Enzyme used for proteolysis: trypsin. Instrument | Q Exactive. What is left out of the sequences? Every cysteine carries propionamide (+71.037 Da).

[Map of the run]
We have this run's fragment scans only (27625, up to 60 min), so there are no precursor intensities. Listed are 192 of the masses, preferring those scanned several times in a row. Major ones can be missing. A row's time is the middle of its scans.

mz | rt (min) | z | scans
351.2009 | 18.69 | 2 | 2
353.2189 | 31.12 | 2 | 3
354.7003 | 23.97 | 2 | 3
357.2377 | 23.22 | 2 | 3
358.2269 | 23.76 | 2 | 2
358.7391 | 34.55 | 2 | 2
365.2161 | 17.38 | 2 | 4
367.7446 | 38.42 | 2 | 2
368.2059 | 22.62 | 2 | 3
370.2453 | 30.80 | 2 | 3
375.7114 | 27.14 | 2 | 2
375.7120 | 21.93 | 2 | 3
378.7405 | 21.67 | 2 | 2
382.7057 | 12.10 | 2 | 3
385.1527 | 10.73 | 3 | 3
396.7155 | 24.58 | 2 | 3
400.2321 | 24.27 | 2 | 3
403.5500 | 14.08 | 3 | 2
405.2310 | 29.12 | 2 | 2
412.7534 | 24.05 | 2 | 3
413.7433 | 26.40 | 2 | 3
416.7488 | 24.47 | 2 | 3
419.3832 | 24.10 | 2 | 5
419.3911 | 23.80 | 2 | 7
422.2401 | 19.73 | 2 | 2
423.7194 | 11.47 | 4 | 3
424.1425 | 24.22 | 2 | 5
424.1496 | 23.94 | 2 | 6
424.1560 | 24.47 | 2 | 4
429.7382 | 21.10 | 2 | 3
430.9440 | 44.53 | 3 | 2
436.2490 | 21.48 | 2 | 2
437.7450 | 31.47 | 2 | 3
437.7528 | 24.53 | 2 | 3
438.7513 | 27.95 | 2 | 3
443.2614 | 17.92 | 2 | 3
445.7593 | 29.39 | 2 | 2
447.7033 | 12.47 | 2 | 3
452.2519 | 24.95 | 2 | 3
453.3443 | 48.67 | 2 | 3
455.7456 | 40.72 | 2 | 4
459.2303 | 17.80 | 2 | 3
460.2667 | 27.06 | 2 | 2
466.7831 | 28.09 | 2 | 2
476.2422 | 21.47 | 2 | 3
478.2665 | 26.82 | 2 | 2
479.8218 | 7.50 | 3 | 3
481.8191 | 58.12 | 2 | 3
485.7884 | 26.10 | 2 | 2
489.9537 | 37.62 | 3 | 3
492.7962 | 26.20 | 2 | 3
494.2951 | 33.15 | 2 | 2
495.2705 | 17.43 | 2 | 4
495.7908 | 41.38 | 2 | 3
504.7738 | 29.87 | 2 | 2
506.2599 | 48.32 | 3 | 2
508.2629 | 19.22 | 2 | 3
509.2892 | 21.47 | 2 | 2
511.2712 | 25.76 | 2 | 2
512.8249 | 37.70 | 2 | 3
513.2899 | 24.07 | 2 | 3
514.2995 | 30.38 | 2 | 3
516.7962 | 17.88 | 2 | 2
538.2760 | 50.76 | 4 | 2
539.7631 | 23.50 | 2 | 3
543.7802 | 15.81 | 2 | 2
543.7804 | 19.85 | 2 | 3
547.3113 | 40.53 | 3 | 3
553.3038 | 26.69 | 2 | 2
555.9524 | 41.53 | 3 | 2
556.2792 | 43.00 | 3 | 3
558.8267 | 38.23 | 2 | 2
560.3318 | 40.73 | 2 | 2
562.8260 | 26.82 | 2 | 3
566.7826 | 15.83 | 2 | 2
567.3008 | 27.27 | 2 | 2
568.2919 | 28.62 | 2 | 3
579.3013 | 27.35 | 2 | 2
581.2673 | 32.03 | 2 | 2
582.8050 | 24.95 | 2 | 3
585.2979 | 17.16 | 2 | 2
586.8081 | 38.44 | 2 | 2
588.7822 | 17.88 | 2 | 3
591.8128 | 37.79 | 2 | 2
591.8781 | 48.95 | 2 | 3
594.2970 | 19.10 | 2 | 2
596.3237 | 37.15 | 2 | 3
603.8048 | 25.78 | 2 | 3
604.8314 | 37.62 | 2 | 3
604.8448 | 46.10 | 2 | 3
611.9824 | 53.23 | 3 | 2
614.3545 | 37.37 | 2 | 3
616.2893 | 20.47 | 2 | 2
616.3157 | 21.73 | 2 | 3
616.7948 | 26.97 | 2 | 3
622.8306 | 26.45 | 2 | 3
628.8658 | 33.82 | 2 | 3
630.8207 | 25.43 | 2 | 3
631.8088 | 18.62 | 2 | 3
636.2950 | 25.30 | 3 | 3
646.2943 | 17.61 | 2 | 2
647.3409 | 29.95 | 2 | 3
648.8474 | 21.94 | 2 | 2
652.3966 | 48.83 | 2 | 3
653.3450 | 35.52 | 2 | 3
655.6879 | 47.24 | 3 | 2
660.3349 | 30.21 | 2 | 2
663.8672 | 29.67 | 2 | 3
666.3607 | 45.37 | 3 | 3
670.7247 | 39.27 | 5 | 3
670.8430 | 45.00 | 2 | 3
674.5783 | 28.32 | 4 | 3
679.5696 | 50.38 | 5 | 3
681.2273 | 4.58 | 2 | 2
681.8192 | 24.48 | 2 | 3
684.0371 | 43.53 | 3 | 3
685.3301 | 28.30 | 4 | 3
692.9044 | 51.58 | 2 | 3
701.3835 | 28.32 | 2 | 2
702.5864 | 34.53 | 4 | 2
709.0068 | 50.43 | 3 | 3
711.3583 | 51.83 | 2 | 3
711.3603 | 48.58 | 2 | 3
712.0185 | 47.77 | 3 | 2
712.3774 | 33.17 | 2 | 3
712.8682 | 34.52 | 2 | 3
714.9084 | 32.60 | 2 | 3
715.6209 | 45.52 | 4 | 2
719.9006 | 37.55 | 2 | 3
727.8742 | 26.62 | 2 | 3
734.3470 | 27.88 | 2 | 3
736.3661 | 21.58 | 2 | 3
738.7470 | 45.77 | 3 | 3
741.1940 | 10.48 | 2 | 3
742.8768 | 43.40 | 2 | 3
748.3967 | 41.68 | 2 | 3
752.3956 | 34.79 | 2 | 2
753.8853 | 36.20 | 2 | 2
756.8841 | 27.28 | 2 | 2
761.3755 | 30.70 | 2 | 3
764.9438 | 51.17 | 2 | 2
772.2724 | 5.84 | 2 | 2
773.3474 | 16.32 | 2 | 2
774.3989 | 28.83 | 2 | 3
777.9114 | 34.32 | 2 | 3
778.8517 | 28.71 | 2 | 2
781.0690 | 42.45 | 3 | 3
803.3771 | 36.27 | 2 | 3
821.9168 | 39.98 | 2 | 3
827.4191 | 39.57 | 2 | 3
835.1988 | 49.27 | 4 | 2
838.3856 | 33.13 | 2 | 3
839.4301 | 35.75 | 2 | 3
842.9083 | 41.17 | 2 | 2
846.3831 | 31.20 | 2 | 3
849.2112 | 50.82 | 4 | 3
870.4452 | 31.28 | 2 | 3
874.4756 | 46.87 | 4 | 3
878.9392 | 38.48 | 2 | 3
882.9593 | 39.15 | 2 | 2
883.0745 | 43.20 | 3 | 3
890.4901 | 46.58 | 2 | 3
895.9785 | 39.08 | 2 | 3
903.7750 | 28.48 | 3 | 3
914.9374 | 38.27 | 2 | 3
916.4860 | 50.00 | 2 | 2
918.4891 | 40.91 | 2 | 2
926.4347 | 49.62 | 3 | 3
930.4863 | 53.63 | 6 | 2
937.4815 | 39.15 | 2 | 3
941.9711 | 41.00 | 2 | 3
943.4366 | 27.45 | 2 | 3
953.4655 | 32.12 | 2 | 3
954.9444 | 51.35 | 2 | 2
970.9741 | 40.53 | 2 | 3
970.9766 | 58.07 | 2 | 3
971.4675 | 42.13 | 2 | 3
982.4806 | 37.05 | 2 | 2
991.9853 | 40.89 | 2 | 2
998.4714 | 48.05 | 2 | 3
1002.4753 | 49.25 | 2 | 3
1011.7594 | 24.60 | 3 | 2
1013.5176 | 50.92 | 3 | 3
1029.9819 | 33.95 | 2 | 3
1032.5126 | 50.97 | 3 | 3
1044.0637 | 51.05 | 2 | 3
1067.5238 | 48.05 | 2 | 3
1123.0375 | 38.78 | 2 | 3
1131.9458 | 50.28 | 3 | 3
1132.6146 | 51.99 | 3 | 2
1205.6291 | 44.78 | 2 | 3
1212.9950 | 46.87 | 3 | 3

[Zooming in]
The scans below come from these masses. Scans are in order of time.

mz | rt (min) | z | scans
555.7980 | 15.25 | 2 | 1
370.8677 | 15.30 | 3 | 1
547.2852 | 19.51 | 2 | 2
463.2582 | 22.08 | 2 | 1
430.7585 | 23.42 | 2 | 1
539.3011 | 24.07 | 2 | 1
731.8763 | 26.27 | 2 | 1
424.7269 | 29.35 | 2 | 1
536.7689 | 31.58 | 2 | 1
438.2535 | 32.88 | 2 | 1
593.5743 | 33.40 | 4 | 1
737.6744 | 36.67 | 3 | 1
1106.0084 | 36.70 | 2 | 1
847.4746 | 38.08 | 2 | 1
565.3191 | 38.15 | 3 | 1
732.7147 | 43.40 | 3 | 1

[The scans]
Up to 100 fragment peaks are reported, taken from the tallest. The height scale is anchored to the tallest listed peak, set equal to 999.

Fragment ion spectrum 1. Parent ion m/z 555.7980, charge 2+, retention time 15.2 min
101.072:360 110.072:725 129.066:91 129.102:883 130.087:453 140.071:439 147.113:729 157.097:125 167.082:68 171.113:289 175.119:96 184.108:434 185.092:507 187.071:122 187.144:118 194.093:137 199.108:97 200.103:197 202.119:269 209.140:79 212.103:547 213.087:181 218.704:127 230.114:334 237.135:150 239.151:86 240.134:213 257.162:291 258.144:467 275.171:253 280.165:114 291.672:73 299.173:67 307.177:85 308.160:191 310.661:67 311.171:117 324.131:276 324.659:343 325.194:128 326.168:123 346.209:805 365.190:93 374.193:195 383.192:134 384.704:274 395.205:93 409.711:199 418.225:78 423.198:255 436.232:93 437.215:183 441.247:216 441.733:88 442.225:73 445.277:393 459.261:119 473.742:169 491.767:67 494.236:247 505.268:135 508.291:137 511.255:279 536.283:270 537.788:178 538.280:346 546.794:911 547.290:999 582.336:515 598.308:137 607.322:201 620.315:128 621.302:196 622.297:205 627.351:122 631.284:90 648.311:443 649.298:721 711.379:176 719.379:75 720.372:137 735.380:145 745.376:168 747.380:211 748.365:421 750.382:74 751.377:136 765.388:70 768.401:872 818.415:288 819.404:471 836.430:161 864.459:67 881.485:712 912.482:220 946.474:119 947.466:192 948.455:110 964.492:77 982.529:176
What each peak is: {"147.11": "y1", "275.17": "y2", "346.21": "y3", "445.28": "y4", "582.34": "y5", "291.67": "y5^2", "711.38": "y6", "768.40": "y7", "384.70": "y7^2", "881.49": "y8", "441.25": "y8^2", "982.53": "y9", "491.77": "y9^2", "230.11": "b2", "765.39": "b7", "836.43": "b8", "964.49": "b9", "129.10": "y1-H2O", "130.09": "y1-NH3", "257.16": "y2-H2O", "258.14": "y2-NH3", "751.38": "y7-NH3", "864.46": "y8-NH3", "212.10": "b2-H2O", "213.09": "b2-NH3", "326.17": "b3-NH3", "511.26": "b5-H2O", "648.31": "b6-H2O", "649.30": "b6-NH3", "324.66": "b6-H2O^2", "747.38": "b7-H2O", "748.37": "b7-NH3", "374.19": "b7-H2O^2", "818.42": "b8-H2O", "819.40": "b8-NH3", "409.71": "b8-H2O^2", "946.47": "b9-H2O", "947.47": "b9-NH3", "473.74": "b9-H2O^2", "101.07": "a1", "202.12": "a2", "546.79": "p-H2O^2", "547.29": "p-NH3^2", "171.11": "int LG", "187.07": "int GE", "200.10": "int AQ", "209.14": "int HV-CO", "237.14": "int HV", "299.17": "int VAQ", "324.13": "int GEH", "423.20": "int GEHV", "436.23": "int HVAQ", "437.22": "int LGEH", "110.07": "H immonium"}
Putative peptide: QTLGEHVAQK
Estimated probability: 0.99

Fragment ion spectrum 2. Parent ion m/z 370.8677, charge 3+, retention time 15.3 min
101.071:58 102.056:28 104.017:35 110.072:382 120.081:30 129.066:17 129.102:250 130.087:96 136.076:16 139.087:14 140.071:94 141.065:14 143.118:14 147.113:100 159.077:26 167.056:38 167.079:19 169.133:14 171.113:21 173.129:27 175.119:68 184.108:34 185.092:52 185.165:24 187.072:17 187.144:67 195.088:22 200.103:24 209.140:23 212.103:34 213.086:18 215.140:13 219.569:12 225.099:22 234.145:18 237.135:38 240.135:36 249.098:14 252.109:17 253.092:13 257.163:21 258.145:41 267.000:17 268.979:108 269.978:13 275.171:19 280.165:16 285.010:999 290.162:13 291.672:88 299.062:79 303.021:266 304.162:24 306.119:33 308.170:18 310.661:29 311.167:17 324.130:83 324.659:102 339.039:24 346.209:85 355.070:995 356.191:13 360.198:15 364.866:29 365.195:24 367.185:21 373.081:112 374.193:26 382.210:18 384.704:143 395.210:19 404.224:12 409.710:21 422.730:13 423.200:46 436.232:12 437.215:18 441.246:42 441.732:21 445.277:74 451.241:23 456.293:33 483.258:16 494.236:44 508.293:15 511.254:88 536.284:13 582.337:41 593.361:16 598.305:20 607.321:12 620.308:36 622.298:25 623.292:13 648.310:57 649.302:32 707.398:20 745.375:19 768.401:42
The same neutral mass as scan 1, at another charge and at about the same time. The peaks in common include scan 1's y2, y3, y4, y5, y5^2, y7, y7^2 and y8^2.
What each peak is: {"147.11": "y1", "275.17": "y2", "346.21": "y3", "445.28": "y4", "582.34": "y5", "291.67": "y5^2", "356.19": "y6^2", "768.40": "y7", "384.70": "y7^2", "441.25": "y8^2", "129.10": "y1-H2O", "130.09": "y1-NH3", "257.16": "y2-H2O", "258.15": "y2-NH3", "483.26": "y9-NH3^2", "212.10": "b2-H2O", "213.09": "b2-NH3", "382.21": "b4-H2O", "511.25": "b5-H2O", "648.31": "b6-H2O", "324.66": "b6-H2O^2", "374.19": "b7-H2O^2", "409.71": "b8-H2O^2", "101.07": "a1", "364.87": "p-H2O^3", "365.20": "p-NH3^3", "306.12": "int GEH-H2O", "308.17": "int HVA", "324.13": "int GEH", "423.20": "int GEHV", "436.23": "int HVAQ", "437.22": "int LGEH", "102.06": "E immonium", "110.07": "H immonium"}
Putative peptide: QTLGEHVAQK
Estimated probability: 0.99

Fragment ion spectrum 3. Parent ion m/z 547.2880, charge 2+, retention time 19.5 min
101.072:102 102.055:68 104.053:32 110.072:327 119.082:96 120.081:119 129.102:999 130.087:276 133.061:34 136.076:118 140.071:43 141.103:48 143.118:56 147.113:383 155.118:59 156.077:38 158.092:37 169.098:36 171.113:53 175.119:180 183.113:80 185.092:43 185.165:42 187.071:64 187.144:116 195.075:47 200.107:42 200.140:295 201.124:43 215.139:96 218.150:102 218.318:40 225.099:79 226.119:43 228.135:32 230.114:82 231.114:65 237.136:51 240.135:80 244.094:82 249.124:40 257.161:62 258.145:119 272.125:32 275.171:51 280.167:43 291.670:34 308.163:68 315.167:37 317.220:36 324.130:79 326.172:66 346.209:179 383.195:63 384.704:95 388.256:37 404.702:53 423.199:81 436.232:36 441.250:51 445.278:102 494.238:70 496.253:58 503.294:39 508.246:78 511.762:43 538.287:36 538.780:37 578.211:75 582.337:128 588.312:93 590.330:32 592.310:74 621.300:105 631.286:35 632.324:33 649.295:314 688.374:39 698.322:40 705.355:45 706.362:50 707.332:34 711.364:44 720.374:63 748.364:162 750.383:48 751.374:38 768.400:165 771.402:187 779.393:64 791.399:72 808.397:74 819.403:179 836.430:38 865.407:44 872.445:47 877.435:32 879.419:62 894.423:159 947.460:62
Relative to scan 2, this peptide measures about 17.02 Da lighter. The peaks in common include scan 2's y2, y3, y4, y5, y5^2, y7, y7^2 and y8^2.
What each peak is: {"147.11": "y1", "275.17": "y2", "346.21": "y3", "445.28": "y4", "582.34": "y5", "291.67": "y5^2", "768.40": "y7", "384.70": "y7^2", "441.25": "y8^2", "326.17": "b3", "383.20": "b4", "649.30": "b6", "748.36": "b7", "819.40": "b8", "947.46": "b9", "129.10": "y1-H2O", "130.09": "y1-NH3", "257.16": "y2-H2O", "258.15": "y2-NH3", "751.37": "y7-NH3", "195.08": "b2-H2O", "308.16": "b3-H2O", "631.29": "b6-H2O", "185.09": "a2", "621.30": "a6", "720.37": "a7", "538.29": "p-H2O^2", "324.13": "int GEH", "423.20": "int GEHV", "436.23": "int HVAQ", "101.07": "Q immonium", "102.06": "E immonium", "110.07": "H immonium"}
Putative peptide: [-17.0265]-QTLGEHVAQK
Estimated probability: 0.99
Probable second peptide in the scan: AKDFEDAVAK, charge 2, m/z 547.28; its peaks: b2 200.14, y2 218.15, b3 315.17, y3 317.22, y4 388.26, y6 632.32, y7 779.39, y8 894.42

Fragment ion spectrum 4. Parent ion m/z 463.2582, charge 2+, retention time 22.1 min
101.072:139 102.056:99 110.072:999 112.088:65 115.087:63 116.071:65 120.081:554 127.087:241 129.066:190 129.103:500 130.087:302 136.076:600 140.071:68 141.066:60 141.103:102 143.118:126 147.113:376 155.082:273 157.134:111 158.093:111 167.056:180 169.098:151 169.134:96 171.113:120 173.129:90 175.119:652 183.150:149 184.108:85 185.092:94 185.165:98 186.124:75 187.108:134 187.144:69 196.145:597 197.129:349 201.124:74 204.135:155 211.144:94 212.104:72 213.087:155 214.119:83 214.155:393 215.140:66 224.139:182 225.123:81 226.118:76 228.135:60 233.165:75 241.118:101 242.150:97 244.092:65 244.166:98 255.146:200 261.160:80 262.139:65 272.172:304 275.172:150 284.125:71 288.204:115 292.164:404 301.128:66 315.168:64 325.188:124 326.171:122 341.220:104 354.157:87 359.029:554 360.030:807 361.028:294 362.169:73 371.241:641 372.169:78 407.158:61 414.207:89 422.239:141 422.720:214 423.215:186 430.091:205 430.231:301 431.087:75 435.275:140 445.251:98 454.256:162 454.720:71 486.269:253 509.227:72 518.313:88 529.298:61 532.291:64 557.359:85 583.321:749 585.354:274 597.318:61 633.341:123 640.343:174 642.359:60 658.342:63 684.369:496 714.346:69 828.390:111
What each peak is: {"175.12": "y1", "272.17": "y2", "371.24": "y3", "486.27": "y4", "583.32": "y5", "292.16": "y5^2", "684.37": "y6", "242.15": "b2", "158.09": "y1-NH3", "255.15": "y2-NH3", "224.14": "b2-H2O", "225.12": "b2-NH3", "325.19": "b3-H2O", "326.17": "b3-NH3", "422.24": "b4-H2O", "101.07": "a1", "214.16": "a2", "454.26": "p-H2O^2", "112.09": "R-NH3 immonium"}
Putative peptide: QITPDVPR
Estimated probability: 0.99

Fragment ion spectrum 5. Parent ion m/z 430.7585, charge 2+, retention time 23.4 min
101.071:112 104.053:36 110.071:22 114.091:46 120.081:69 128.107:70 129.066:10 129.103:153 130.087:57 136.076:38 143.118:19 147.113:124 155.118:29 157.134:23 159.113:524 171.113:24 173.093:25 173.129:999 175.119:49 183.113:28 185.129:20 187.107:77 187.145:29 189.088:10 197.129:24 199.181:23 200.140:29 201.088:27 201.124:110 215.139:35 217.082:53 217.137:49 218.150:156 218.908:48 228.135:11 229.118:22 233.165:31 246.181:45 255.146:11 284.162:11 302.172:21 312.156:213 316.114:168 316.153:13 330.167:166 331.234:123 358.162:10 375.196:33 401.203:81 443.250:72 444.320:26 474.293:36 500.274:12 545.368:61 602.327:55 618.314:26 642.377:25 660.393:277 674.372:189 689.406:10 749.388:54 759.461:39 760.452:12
What each peak is: {"147.11": "y1", "218.15": "y2", "331.23": "y3", "444.32": "y4", "545.37": "y5", "660.39": "y6", "759.46": "y7", "201.12": "b2", "316.15": "b3", "129.10": "y1-H2O", "130.09": "y1-NH3", "200.14": "y2-H2O", "642.38": "y6-H2O", "183.11": "b2-H2O", "173.13": "a2", "157.13": "int LA-CO", "185.13": "int LA", "187.15": "int TI-CO", "189.09": "int DT-CO", "197.13": "int TI-H2O", "215.14": "int TI", "217.08": "int DT", "312.16": "int DTI-H2O", "330.17": "int DTI", "443.25": "int DTIL"}
Putative peptide: TVDTILAK
Estimated probability: 0.99

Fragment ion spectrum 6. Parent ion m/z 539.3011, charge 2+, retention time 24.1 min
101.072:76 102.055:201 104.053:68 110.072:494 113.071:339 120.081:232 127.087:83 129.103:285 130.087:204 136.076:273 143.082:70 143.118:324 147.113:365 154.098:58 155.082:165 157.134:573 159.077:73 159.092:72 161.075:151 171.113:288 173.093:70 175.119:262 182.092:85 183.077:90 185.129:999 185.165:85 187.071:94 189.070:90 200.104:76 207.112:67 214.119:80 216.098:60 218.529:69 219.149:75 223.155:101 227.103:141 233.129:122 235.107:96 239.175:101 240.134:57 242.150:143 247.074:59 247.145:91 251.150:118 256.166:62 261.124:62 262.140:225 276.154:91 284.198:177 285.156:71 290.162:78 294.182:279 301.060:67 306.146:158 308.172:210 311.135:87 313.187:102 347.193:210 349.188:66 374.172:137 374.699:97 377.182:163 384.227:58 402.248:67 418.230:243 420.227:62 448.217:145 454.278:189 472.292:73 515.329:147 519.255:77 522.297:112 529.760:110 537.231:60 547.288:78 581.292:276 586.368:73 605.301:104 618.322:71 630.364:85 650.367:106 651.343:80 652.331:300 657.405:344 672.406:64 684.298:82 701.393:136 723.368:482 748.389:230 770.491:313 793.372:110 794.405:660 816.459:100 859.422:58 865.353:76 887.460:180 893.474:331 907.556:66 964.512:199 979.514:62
What each peak is: {"147.11": "y1", "276.15": "y2", "347.19": "y3", "418.23": "y4", "581.29": "y5", "652.33": "y6", "723.37": "y7", "794.41": "y8", "893.47": "y9", "964.51": "y10", "185.13": "b2", "284.20": "b3", "129.10": "y1-H2O", "130.09": "y1-NH3", "157.13": "a2", "214.12": "int AAA", "242.15": "int AVA", "306.15": "int AAY", "313.19": "int AVAA", "377.18": "int AAAY", "102.06": "E immonium", "136.08": "Y immonium"}
Putative peptide: IAVAAAYAAEK
Estimated probability: 0.99

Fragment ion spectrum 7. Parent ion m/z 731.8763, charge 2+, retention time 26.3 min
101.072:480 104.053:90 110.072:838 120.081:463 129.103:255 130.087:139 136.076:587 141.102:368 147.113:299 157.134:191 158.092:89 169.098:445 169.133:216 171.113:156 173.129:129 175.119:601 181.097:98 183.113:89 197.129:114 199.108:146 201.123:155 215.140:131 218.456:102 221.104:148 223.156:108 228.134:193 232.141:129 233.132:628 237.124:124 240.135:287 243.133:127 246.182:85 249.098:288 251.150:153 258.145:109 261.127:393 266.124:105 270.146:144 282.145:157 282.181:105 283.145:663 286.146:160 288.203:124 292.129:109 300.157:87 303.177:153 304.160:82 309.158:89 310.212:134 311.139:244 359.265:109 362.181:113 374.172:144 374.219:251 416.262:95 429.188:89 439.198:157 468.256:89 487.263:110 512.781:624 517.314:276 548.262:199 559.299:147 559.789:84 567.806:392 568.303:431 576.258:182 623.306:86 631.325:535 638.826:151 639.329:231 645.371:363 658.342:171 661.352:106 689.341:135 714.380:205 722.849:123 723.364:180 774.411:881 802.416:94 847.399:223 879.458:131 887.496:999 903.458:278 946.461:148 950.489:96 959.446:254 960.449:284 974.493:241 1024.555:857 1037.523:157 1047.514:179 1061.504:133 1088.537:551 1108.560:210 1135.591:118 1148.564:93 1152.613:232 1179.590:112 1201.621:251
What each peak is: {"175.12": "y1", "303.18": "y2", "416.26": "y3", "517.31": "y4", "645.37": "y5", "774.41": "y6", "887.50": "y7", "1024.56": "y8", "512.78": "y8^2", "1152.61": "y9", "658.34": "y10^2", "311.14": "b2", "439.20": "b3", "576.26": "b4", "689.34": "b5", "158.09": "y1-NH3", "1135.59": "y9-NH3", "567.81": "y9-H2O^2", "568.30": "y9-NH3^2", "283.15": "a2", "548.26": "a4", "723.36": "p-NH3^2", "197.13": "int TL-H2O", "215.14": "int TL", "223.16": "int HL-CO", "243.13": "int LE", "251.15": "int HL", "266.12": "int QH", "292.13": "int YQ", "429.19": "int YQH", "101.07": "Q immonium", "110.07": "H immonium", "120.08": "F immonium", "136.08": "Y immonium"}
Putative peptide: FYQHLEQTLQR
Estimated probability: 0.99
Probable second peptide in the scan: MSPTTVTDPMQQK, charge 2, m/z 732.35; its peaks: y1 147.11, y5 631.33, y7 847.40, y8 946.46, y9 1047.51, y10 1148.56

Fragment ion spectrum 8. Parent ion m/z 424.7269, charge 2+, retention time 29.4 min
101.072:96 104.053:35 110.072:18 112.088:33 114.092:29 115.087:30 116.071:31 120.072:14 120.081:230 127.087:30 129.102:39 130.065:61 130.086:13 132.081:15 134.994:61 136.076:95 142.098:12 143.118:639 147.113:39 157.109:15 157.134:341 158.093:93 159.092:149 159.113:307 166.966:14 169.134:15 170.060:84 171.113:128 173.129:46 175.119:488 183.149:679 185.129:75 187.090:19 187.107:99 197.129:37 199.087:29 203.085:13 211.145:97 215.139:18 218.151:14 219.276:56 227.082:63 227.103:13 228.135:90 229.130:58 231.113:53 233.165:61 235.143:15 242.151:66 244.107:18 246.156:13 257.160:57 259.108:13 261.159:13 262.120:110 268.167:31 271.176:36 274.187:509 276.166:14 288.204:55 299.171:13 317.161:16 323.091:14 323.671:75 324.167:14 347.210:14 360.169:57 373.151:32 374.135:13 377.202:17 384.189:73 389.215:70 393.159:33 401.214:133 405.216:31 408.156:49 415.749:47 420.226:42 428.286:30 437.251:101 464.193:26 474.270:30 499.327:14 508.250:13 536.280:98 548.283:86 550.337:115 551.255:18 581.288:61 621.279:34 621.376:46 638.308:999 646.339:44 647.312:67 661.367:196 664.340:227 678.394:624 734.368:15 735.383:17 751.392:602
What each peak is: {"175.12": "y1", "246.16": "y2", "377.20": "y3", "581.29": "y5", "638.31": "y6", "751.39": "y7", "211.15": "b2", "268.17": "b3", "157.11": "y1-H2O", "158.09": "y1-NH3", "229.13": "y2-NH3", "360.17": "y3-NH3", "621.28": "y6-NH3", "734.37": "y7-NH3", "183.15": "a2", "228.14": "int LGG", "262.12": "int GGF", "393.16": "int GGFM", "104.05": "M immonium", "112.09": "R-NH3 immonium", "120.08": "F immonium"}
Putative peptide: PLGGFMAR
Estimated probability: 0.98

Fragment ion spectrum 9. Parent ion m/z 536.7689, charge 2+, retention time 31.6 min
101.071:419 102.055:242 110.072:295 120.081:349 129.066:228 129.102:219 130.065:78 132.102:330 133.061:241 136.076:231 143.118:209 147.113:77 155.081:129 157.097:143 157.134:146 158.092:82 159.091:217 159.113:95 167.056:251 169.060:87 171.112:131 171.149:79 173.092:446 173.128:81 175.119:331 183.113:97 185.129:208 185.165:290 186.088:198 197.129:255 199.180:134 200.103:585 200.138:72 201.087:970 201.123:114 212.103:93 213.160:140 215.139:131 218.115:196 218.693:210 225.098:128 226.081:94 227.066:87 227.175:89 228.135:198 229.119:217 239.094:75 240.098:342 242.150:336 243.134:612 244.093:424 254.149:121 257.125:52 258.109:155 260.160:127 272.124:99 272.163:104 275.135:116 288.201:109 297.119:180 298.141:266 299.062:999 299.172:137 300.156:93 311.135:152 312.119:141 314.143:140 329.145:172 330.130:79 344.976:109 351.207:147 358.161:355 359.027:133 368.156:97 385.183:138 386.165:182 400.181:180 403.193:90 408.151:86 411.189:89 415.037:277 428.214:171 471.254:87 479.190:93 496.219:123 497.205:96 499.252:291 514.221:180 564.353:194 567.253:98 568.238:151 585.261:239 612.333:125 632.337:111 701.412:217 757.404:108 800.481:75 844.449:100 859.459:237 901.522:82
What each peak is: {"132.10": "y1", "260.16": "y2", "201.09": "b2", "258.11": "b3", "386.17": "b4", "514.22": "b5", "585.26": "b6", "242.15": "y2-H2O", "243.13": "y2-NH3", "358.16": "y3-NH3", "471.25": "y4-NH3", "240.10": "b3-H2O", "368.16": "b4-H2O", "496.22": "b5-H2O", "497.21": "b5-NH3", "567.25": "b6-H2O", "568.24": "b6-NH3", "173.09": "a2", "300.16": "int ALD", "314.14": "int GQQ", "385.18": "int GQQA", "428.21": "int QALD", "101.07": "Q immonium", "102.06": "E immonium"}
Putative peptide: AEGQQALDQL
Estimated probability: 0.99

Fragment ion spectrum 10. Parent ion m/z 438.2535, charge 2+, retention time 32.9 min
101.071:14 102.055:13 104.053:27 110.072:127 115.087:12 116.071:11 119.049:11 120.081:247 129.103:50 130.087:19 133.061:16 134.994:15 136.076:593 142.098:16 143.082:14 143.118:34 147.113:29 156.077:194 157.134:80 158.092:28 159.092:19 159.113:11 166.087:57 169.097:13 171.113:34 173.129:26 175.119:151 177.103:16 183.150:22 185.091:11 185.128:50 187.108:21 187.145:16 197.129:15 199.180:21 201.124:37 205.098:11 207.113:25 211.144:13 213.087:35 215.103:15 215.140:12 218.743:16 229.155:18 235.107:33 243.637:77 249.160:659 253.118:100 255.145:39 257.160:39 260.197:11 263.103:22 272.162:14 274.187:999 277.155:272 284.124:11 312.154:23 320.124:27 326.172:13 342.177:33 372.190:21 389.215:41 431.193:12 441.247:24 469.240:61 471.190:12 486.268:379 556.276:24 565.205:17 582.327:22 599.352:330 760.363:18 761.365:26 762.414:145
What each peak is: {"175.12": "y1", "274.19": "y2", "389.22": "y3", "486.27": "y4", "243.64": "y4^2", "599.35": "y5", "762.41": "y6", "277.16": "b2", "158.09": "y1-NH3", "257.16": "y2-NH3", "372.19": "y3-NH3", "469.24": "y4-NH3", "582.33": "y5-NH3", "249.16": "a2", "183.15": "int LP-CO", "185.09": "int PD-CO", "187.11": "int DV-CO", "211.14": "int LP", "213.09": "int PD", "215.10": "int DV", "312.15": "int PDV", "326.17": "int LPD", "136.08": "Y immonium"}
Putative peptide: LYLPDVR
Estimated probability: 0.99

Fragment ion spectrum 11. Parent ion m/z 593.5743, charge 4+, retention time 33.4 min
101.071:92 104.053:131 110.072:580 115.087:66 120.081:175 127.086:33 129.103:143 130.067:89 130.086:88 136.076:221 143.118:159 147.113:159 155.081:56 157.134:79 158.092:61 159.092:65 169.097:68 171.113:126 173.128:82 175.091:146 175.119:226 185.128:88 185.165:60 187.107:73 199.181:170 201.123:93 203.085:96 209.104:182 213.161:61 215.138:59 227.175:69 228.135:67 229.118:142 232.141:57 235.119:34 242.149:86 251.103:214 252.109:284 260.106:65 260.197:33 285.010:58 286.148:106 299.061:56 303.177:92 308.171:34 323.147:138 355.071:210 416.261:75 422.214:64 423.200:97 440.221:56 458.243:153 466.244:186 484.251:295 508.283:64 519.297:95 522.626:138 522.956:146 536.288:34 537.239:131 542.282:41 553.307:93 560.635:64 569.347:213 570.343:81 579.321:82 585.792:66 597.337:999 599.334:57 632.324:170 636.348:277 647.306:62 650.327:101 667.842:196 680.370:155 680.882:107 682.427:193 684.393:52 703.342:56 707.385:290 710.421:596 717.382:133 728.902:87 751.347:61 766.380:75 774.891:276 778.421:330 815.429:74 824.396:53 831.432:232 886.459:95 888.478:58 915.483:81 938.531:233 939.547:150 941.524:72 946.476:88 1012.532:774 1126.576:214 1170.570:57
What each peak is: {"175.12": "y1", "232.14": "y2", "303.18": "y3", "416.26": "y4", "579.32": "y5", "636.35": "y6", "707.39": "y7", "778.42": "y8", "915.48": "y9", "458.24": "y9^2", "1012.53": "y10", "1126.58": "y11", "632.32": "y12^2", "667.84": "y13^2", "717.38": "y14^2", "774.89": "y15^2", "831.43": "y16^2", "286.15": "b2", "484.25": "b4", "597.34": "b5", "710.42": "b6", "938.53": "b8", "519.30": "b9^2", "680.37": "b12^2", "728.90": "b13^2", "158.09": "y1-NH3", "766.38": "y15-NH3^2", "466.24": "b4-H2O", "888.48": "b17-NH3^2", "682.43": "a6", "143.12": "int VA-CO", "157.13": "int LA-CO", "171.11": "int VA", "185.13": "int LA", "199.18": "int LI-CO", "201.12": "int LD-CO", "209.10": "int AH", "215.14": "int TL", "227.18": "int LI", "229.12": "int LD", "235.12": "int PH", "242.15": "int LAG", "252.11": "int HN", "308.17": "int VAH", "323.15": "int AHN", "422.21": "int VAHN", "423.20": "int DVAH", "110.07": "H immonium", "136.08": "Y immonium"}
Putative peptide: REPTLILDVAHNPHAAGYLAGR
Estimated probability: 0.99

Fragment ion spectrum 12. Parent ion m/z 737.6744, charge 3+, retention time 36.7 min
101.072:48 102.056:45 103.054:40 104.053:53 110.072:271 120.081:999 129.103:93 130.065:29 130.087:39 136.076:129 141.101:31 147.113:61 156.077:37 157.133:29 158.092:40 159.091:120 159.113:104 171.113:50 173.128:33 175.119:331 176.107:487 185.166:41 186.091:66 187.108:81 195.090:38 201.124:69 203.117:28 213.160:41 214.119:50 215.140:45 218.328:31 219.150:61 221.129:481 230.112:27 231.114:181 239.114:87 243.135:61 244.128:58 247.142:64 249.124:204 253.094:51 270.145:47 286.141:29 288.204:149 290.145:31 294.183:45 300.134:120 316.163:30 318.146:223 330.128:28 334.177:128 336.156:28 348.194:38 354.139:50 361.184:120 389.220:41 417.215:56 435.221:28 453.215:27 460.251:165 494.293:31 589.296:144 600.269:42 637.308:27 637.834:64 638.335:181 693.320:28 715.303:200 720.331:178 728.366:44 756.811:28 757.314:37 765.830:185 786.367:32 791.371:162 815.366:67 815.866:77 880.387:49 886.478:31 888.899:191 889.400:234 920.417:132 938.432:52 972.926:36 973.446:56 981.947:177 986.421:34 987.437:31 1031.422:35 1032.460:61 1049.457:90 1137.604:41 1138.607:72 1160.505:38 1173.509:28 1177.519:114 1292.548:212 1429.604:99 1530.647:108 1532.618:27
What each peak is: {"175.12": "y1", "290.15": "y2", "361.18": "y3", "460.25": "y4", "589.30": "y5", "720.33": "y6", "791.37": "y7", "920.42": "y8", "1049.46": "y9", "1177.52": "y10", "1292.55": "y11", "1429.60": "y12", "715.30": "y12^2", "1530.65": "y13", "765.83": "y13^2", "815.37": "y14^2", "888.90": "y15^2", "938.43": "y16^2", "981.95": "y17^2", "249.12": "b2", "336.16": "b3", "435.22": "b4", "158.09": "y1-NH3", "757.31": "y13-NH3^2", "880.39": "y15-NH3^2", "231.11": "b2-H2O", "318.15": "b3-H2O", "417.22": "b4-H2O", "221.13": "a2", "159.11": "int SV-CO", "171.11": "int VA", "173.13": "int VT-CO", "187.11": "int SV", "201.12": "int VT", "219.15": "int VF-CO", "239.11": "int TH", "247.14": "int VF", "253.09": "int HD", "286.14": "int VAD", "316.16": "int SVF-H2O", "330.13": "int EEA", "334.18": "int SVF", "348.19": "int FVT", "354.14": "int THD", "101.07": "Q immonium", "102.06": "E immonium", "104.05": "M immonium", "110.07": "H immonium", "120.08": "F immonium", "815.87": "y14^2 13C", "889.40": "y15^2 13C"}
Putative peptide: FTSVFVTHDQEEAMEVADR
Estimated probability: 0.99

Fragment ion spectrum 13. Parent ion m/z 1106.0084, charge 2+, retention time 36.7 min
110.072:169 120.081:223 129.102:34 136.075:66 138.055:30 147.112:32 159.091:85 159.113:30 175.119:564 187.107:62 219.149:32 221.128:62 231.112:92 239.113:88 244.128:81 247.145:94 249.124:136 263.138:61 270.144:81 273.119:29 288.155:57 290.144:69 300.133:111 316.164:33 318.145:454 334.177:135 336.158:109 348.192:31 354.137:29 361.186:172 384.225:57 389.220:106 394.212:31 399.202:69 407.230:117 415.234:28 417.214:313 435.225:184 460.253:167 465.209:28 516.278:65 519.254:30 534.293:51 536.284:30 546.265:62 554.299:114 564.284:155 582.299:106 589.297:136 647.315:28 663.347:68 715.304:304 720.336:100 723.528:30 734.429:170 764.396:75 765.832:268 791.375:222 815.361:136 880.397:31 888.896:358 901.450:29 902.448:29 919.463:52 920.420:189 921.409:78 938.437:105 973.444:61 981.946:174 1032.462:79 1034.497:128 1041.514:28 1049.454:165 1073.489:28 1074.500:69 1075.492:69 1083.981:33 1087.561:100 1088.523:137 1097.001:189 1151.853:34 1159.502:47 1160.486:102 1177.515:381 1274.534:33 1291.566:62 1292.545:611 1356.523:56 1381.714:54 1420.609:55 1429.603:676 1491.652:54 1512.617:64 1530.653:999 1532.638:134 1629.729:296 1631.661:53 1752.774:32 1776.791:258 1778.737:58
The same neutral mass as scan 12, in a different charge state and at about the same time. The peaks in common include scan 12's y12, y12^2, y13, y13^2, y14^2, y15^2, y16^2 and y17^2.
What each peak is: {"175.12": "y1", "290.14": "y2", "361.19": "y3", "460.25": "y4", "589.30": "y5", "720.34": "y6", "791.38": "y7", "920.42": "y8", "1049.45": "y9", "1177.52": "y10", "1292.55": "y11", "1429.60": "y12", "715.30": "y12^2", "1530.65": "y13", "765.83": "y13^2", "1629.73": "y14", "815.36": "y14^2", "1776.79": "y15", "888.90": "y15^2", "938.44": "y16^2", "981.95": "y17^2", "1032.46": "y18^2", "249.12": "b2", "336.16": "b3", "435.23": "b4", "582.30": "b5", "919.46": "b8", "1034.50": "b9", "273.12": "y2-NH3", "1159.50": "y10-H2O", "1160.49": "y10-NH3", "1274.53": "y11-H2O", "880.40": "y15-NH3^2", "973.44": "y17-NH3^2", "231.11": "b2-H2O", "318.15": "b3-H2O", "417.21": "b4-H2O", "564.28": "b5-H2O", "663.35": "b6-H2O", "764.40": "b7-H2O", "901.45": "b8-H2O", "221.13": "a2", "407.23": "a4", "554.30": "a5", "1097.00": "p-H2O^2", "159.11": "int SV-CO", "187.11": "int SV", "219.15": "int VF-CO", "239.11": "int TH", "247.15": "int VF", "270.14": "int TSV-H2O", "288.16": "int TSV", "316.16": "int SVF-H2O", "334.18": "int SVF", "348.19": "int FVT", "110.07": "H immonium", "120.08": "F immonium", "902.45": "b8-H2O 13C"}
Putative peptide: FTSVFVTHDQEEAMEVADR
Estimated probability: 0.99

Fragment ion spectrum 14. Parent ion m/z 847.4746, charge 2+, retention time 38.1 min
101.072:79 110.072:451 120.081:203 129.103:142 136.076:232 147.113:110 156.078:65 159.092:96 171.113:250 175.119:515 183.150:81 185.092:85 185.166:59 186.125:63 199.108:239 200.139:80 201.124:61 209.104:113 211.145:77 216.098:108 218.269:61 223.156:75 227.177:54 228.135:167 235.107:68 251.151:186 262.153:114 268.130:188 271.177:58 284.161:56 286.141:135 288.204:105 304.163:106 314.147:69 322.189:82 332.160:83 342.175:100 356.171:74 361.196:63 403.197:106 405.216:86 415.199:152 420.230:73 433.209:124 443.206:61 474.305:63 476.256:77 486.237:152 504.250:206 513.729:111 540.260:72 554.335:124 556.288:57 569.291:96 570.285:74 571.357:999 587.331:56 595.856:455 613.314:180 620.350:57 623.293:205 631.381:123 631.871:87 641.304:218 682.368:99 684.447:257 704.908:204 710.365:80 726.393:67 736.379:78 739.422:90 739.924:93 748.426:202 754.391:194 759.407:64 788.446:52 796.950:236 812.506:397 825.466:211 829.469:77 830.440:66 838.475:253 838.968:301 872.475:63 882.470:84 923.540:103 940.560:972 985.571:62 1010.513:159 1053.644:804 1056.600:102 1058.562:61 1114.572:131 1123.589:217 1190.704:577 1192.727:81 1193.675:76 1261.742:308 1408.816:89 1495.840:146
What each peak is: {"175.12": "y1", "288.20": "y2", "474.31": "y4", "571.36": "y5", "684.45": "y6", "812.51": "y7", "940.56": "y8", "1053.64": "y9", "1190.70": "y10", "595.86": "y10^2", "1261.74": "y11", "631.38": "y11^2", "1408.82": "y12", "704.91": "y12^2", "1495.84": "y13", "748.43": "y13^2", "796.95": "y14^2", "199.11": "b2", "286.14": "b3", "433.21": "b4", "504.25": "b5", "641.30": "b6", "754.39": "b7", "1010.51": "b9", "1123.59": "b10", "271.18": "y2-NH3", "554.34": "y5-NH3", "923.54": "y8-NH3", "739.42": "y13-H2O^2", "268.13": "b3-H2O", "415.20": "b4-H2O", "486.24": "b5-H2O", "623.29": "b6-H2O", "736.38": "b7-H2O", "171.11": "a2", "405.22": "a4", "613.31": "a6", "726.39": "a7", "838.48": "p-H2O^2", "838.97": "p-NH3^2", "183.15": "int IP-CO", "185.09": "int PS", "209.10": "int AH", "211.15": "int IP", "223.16": "int HL-CO", "235.11": "int SF", "251.15": "int HL", "284.16": "int PSV", "322.19": "int AHL", "332.16": "int PSF", "356.17": "int FAH", "403.20": "int PSFA", "443.21": "int SFAH", "540.26": "int PSFAH", "101.07": "Q immonium", "110.07": "H immonium", "120.08": "F immonium", "739.92": "y13-H2O^2 13C"}
Putative peptide: TPSFAHLQQIPSVIR
Estimated probability: 0.99

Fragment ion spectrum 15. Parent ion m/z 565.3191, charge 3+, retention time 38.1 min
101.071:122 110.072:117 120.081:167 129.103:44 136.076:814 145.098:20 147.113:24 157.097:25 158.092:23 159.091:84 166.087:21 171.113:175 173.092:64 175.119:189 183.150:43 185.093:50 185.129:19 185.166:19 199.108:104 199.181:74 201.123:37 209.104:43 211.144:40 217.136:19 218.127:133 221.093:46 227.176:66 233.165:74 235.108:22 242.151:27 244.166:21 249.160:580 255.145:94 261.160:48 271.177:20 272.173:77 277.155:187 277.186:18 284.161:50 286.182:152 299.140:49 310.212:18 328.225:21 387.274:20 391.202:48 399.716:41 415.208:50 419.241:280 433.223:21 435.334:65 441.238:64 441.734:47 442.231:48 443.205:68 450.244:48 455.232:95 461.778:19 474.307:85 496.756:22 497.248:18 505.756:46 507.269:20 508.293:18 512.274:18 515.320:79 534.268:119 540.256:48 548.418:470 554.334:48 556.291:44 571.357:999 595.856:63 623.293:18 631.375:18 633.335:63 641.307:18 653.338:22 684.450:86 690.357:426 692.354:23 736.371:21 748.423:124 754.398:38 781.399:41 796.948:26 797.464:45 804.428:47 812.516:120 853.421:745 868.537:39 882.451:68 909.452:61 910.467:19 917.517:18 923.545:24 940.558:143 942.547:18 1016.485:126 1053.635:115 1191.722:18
The same neutral mass as scan 14, at another charge and at about the same time. Shared peaks include that scan's y5, y6, y8, y9, y10^2, y11^2, y13^2 and y14^2.
What each peak is: {"175.12": "y1", "387.27": "y3", "474.31": "y4", "571.36": "y5", "286.18": "y5^2", "684.45": "y6", "940.56": "y8", "1053.64": "y9", "595.86": "y10^2", "631.38": "y11^2", "748.42": "y13^2", "796.95": "y14^2", "199.11": "b2", "641.31": "b6", "754.40": "b7", "882.45": "b8", "441.73": "b8^2", "505.76": "b9^2", "158.09": "y1-NH3", "271.18": "y2-NH3", "554.33": "y5-NH3", "923.55": "y8-NH3", "461.78": "y8-H2O^2", "623.29": "b6-H2O", "736.37": "b7-H2O", "496.76": "b9-H2O^2", "497.25": "b9-NH3^2", "171.11": "a2", "284.16": "int PSV", "443.21": "int SFAH", "450.24": "int AHLQ", "507.27": "int HLQQ", "540.26": "int PSFAH", "653.34": "int PSFAHL", "101.07": "Q immonium", "110.07": "H immonium", "120.08": "F immonium", "442.23": "b8^2 13C"}
Putative peptide: TPSFAHLQQIPSVIR
Estimated probability: 0.99

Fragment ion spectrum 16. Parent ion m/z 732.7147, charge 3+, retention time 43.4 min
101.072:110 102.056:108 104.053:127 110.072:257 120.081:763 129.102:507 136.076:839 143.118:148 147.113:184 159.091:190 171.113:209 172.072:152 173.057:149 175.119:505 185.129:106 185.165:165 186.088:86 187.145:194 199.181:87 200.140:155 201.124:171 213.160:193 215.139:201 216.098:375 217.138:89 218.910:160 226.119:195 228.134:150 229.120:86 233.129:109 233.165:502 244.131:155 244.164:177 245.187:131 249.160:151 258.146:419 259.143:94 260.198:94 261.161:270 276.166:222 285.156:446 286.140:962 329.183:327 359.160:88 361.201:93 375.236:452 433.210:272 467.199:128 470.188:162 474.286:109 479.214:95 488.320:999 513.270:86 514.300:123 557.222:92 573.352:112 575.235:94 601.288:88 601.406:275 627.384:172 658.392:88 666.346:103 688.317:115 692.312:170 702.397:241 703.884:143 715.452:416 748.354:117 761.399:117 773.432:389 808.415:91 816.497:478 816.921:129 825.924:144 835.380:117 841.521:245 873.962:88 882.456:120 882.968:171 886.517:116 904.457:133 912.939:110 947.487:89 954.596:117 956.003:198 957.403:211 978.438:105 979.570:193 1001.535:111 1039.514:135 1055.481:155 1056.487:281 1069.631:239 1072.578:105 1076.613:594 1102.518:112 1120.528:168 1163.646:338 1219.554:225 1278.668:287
What each peak is: {"175.12": "y1", "276.17": "y2", "375.24": "y3", "488.32": "y4", "601.41": "y5", "715.45": "y6", "816.50": "y7", "979.57": "y8", "1076.61": "y9", "1163.65": "y10", "1278.67": "y11", "703.88": "y12^2", "761.40": "y13^2", "825.92": "y14^2", "882.46": "y15^2", "956.00": "y16^2", "173.06": "b2", "286.14": "b3", "433.21": "b4", "1120.53": "b10", "259.14": "y2-NH3", "816.92": "y14-H2O^2", "873.96": "y15-NH3^2", "947.49": "y16-NH3^2", "1102.52": "b10-H2O", "258.15": "a3", "143.12": "int GI-CO", "171.11": "int GI", "185.17": "int IV-CO", "200.14": "int NI-CO", "201.12": "int VT", "213.16": "int IV", "216.10": "int TN", "228.13": "int NI", "233.17": "int IF-CO", "244.13": "int DK", "261.16": "int IF", "329.18": "int TNI", "359.16": "int DKD", "102.06": "E immonium", "120.08": "F immonium", "136.08": "Y immonium"}
Putative peptide: DGIFIEDKDSPYTNIIVTR
Estimated probability: 0.99

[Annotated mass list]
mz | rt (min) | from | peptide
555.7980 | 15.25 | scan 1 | QTLGEHVAQK
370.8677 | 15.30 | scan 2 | QTLGEHVAQK
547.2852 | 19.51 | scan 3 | [-17.0265]-QTLGEHVAQK
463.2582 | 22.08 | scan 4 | QITPDVPR
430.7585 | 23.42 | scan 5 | TVDTILAK
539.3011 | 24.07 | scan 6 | IAVAAAYAAEK
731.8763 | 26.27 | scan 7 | FYQHLEQTLQR
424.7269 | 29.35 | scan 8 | PLGGFMAR
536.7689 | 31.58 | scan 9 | AEGQQALDQL
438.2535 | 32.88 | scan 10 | LYLPDVR
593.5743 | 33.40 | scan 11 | REPTLILDVAHNPHAAGYLAGR
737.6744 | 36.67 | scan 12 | FTSVFVTHDQEEAMEVADR
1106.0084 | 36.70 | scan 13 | FTSVFVTHDQEEAMEVADR
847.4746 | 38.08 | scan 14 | TPSFAHLQQIPSVIR
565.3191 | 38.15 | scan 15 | TPSFAHLQQIPSVIR
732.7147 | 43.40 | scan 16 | DGIFIEDKDSPYTNIIVTR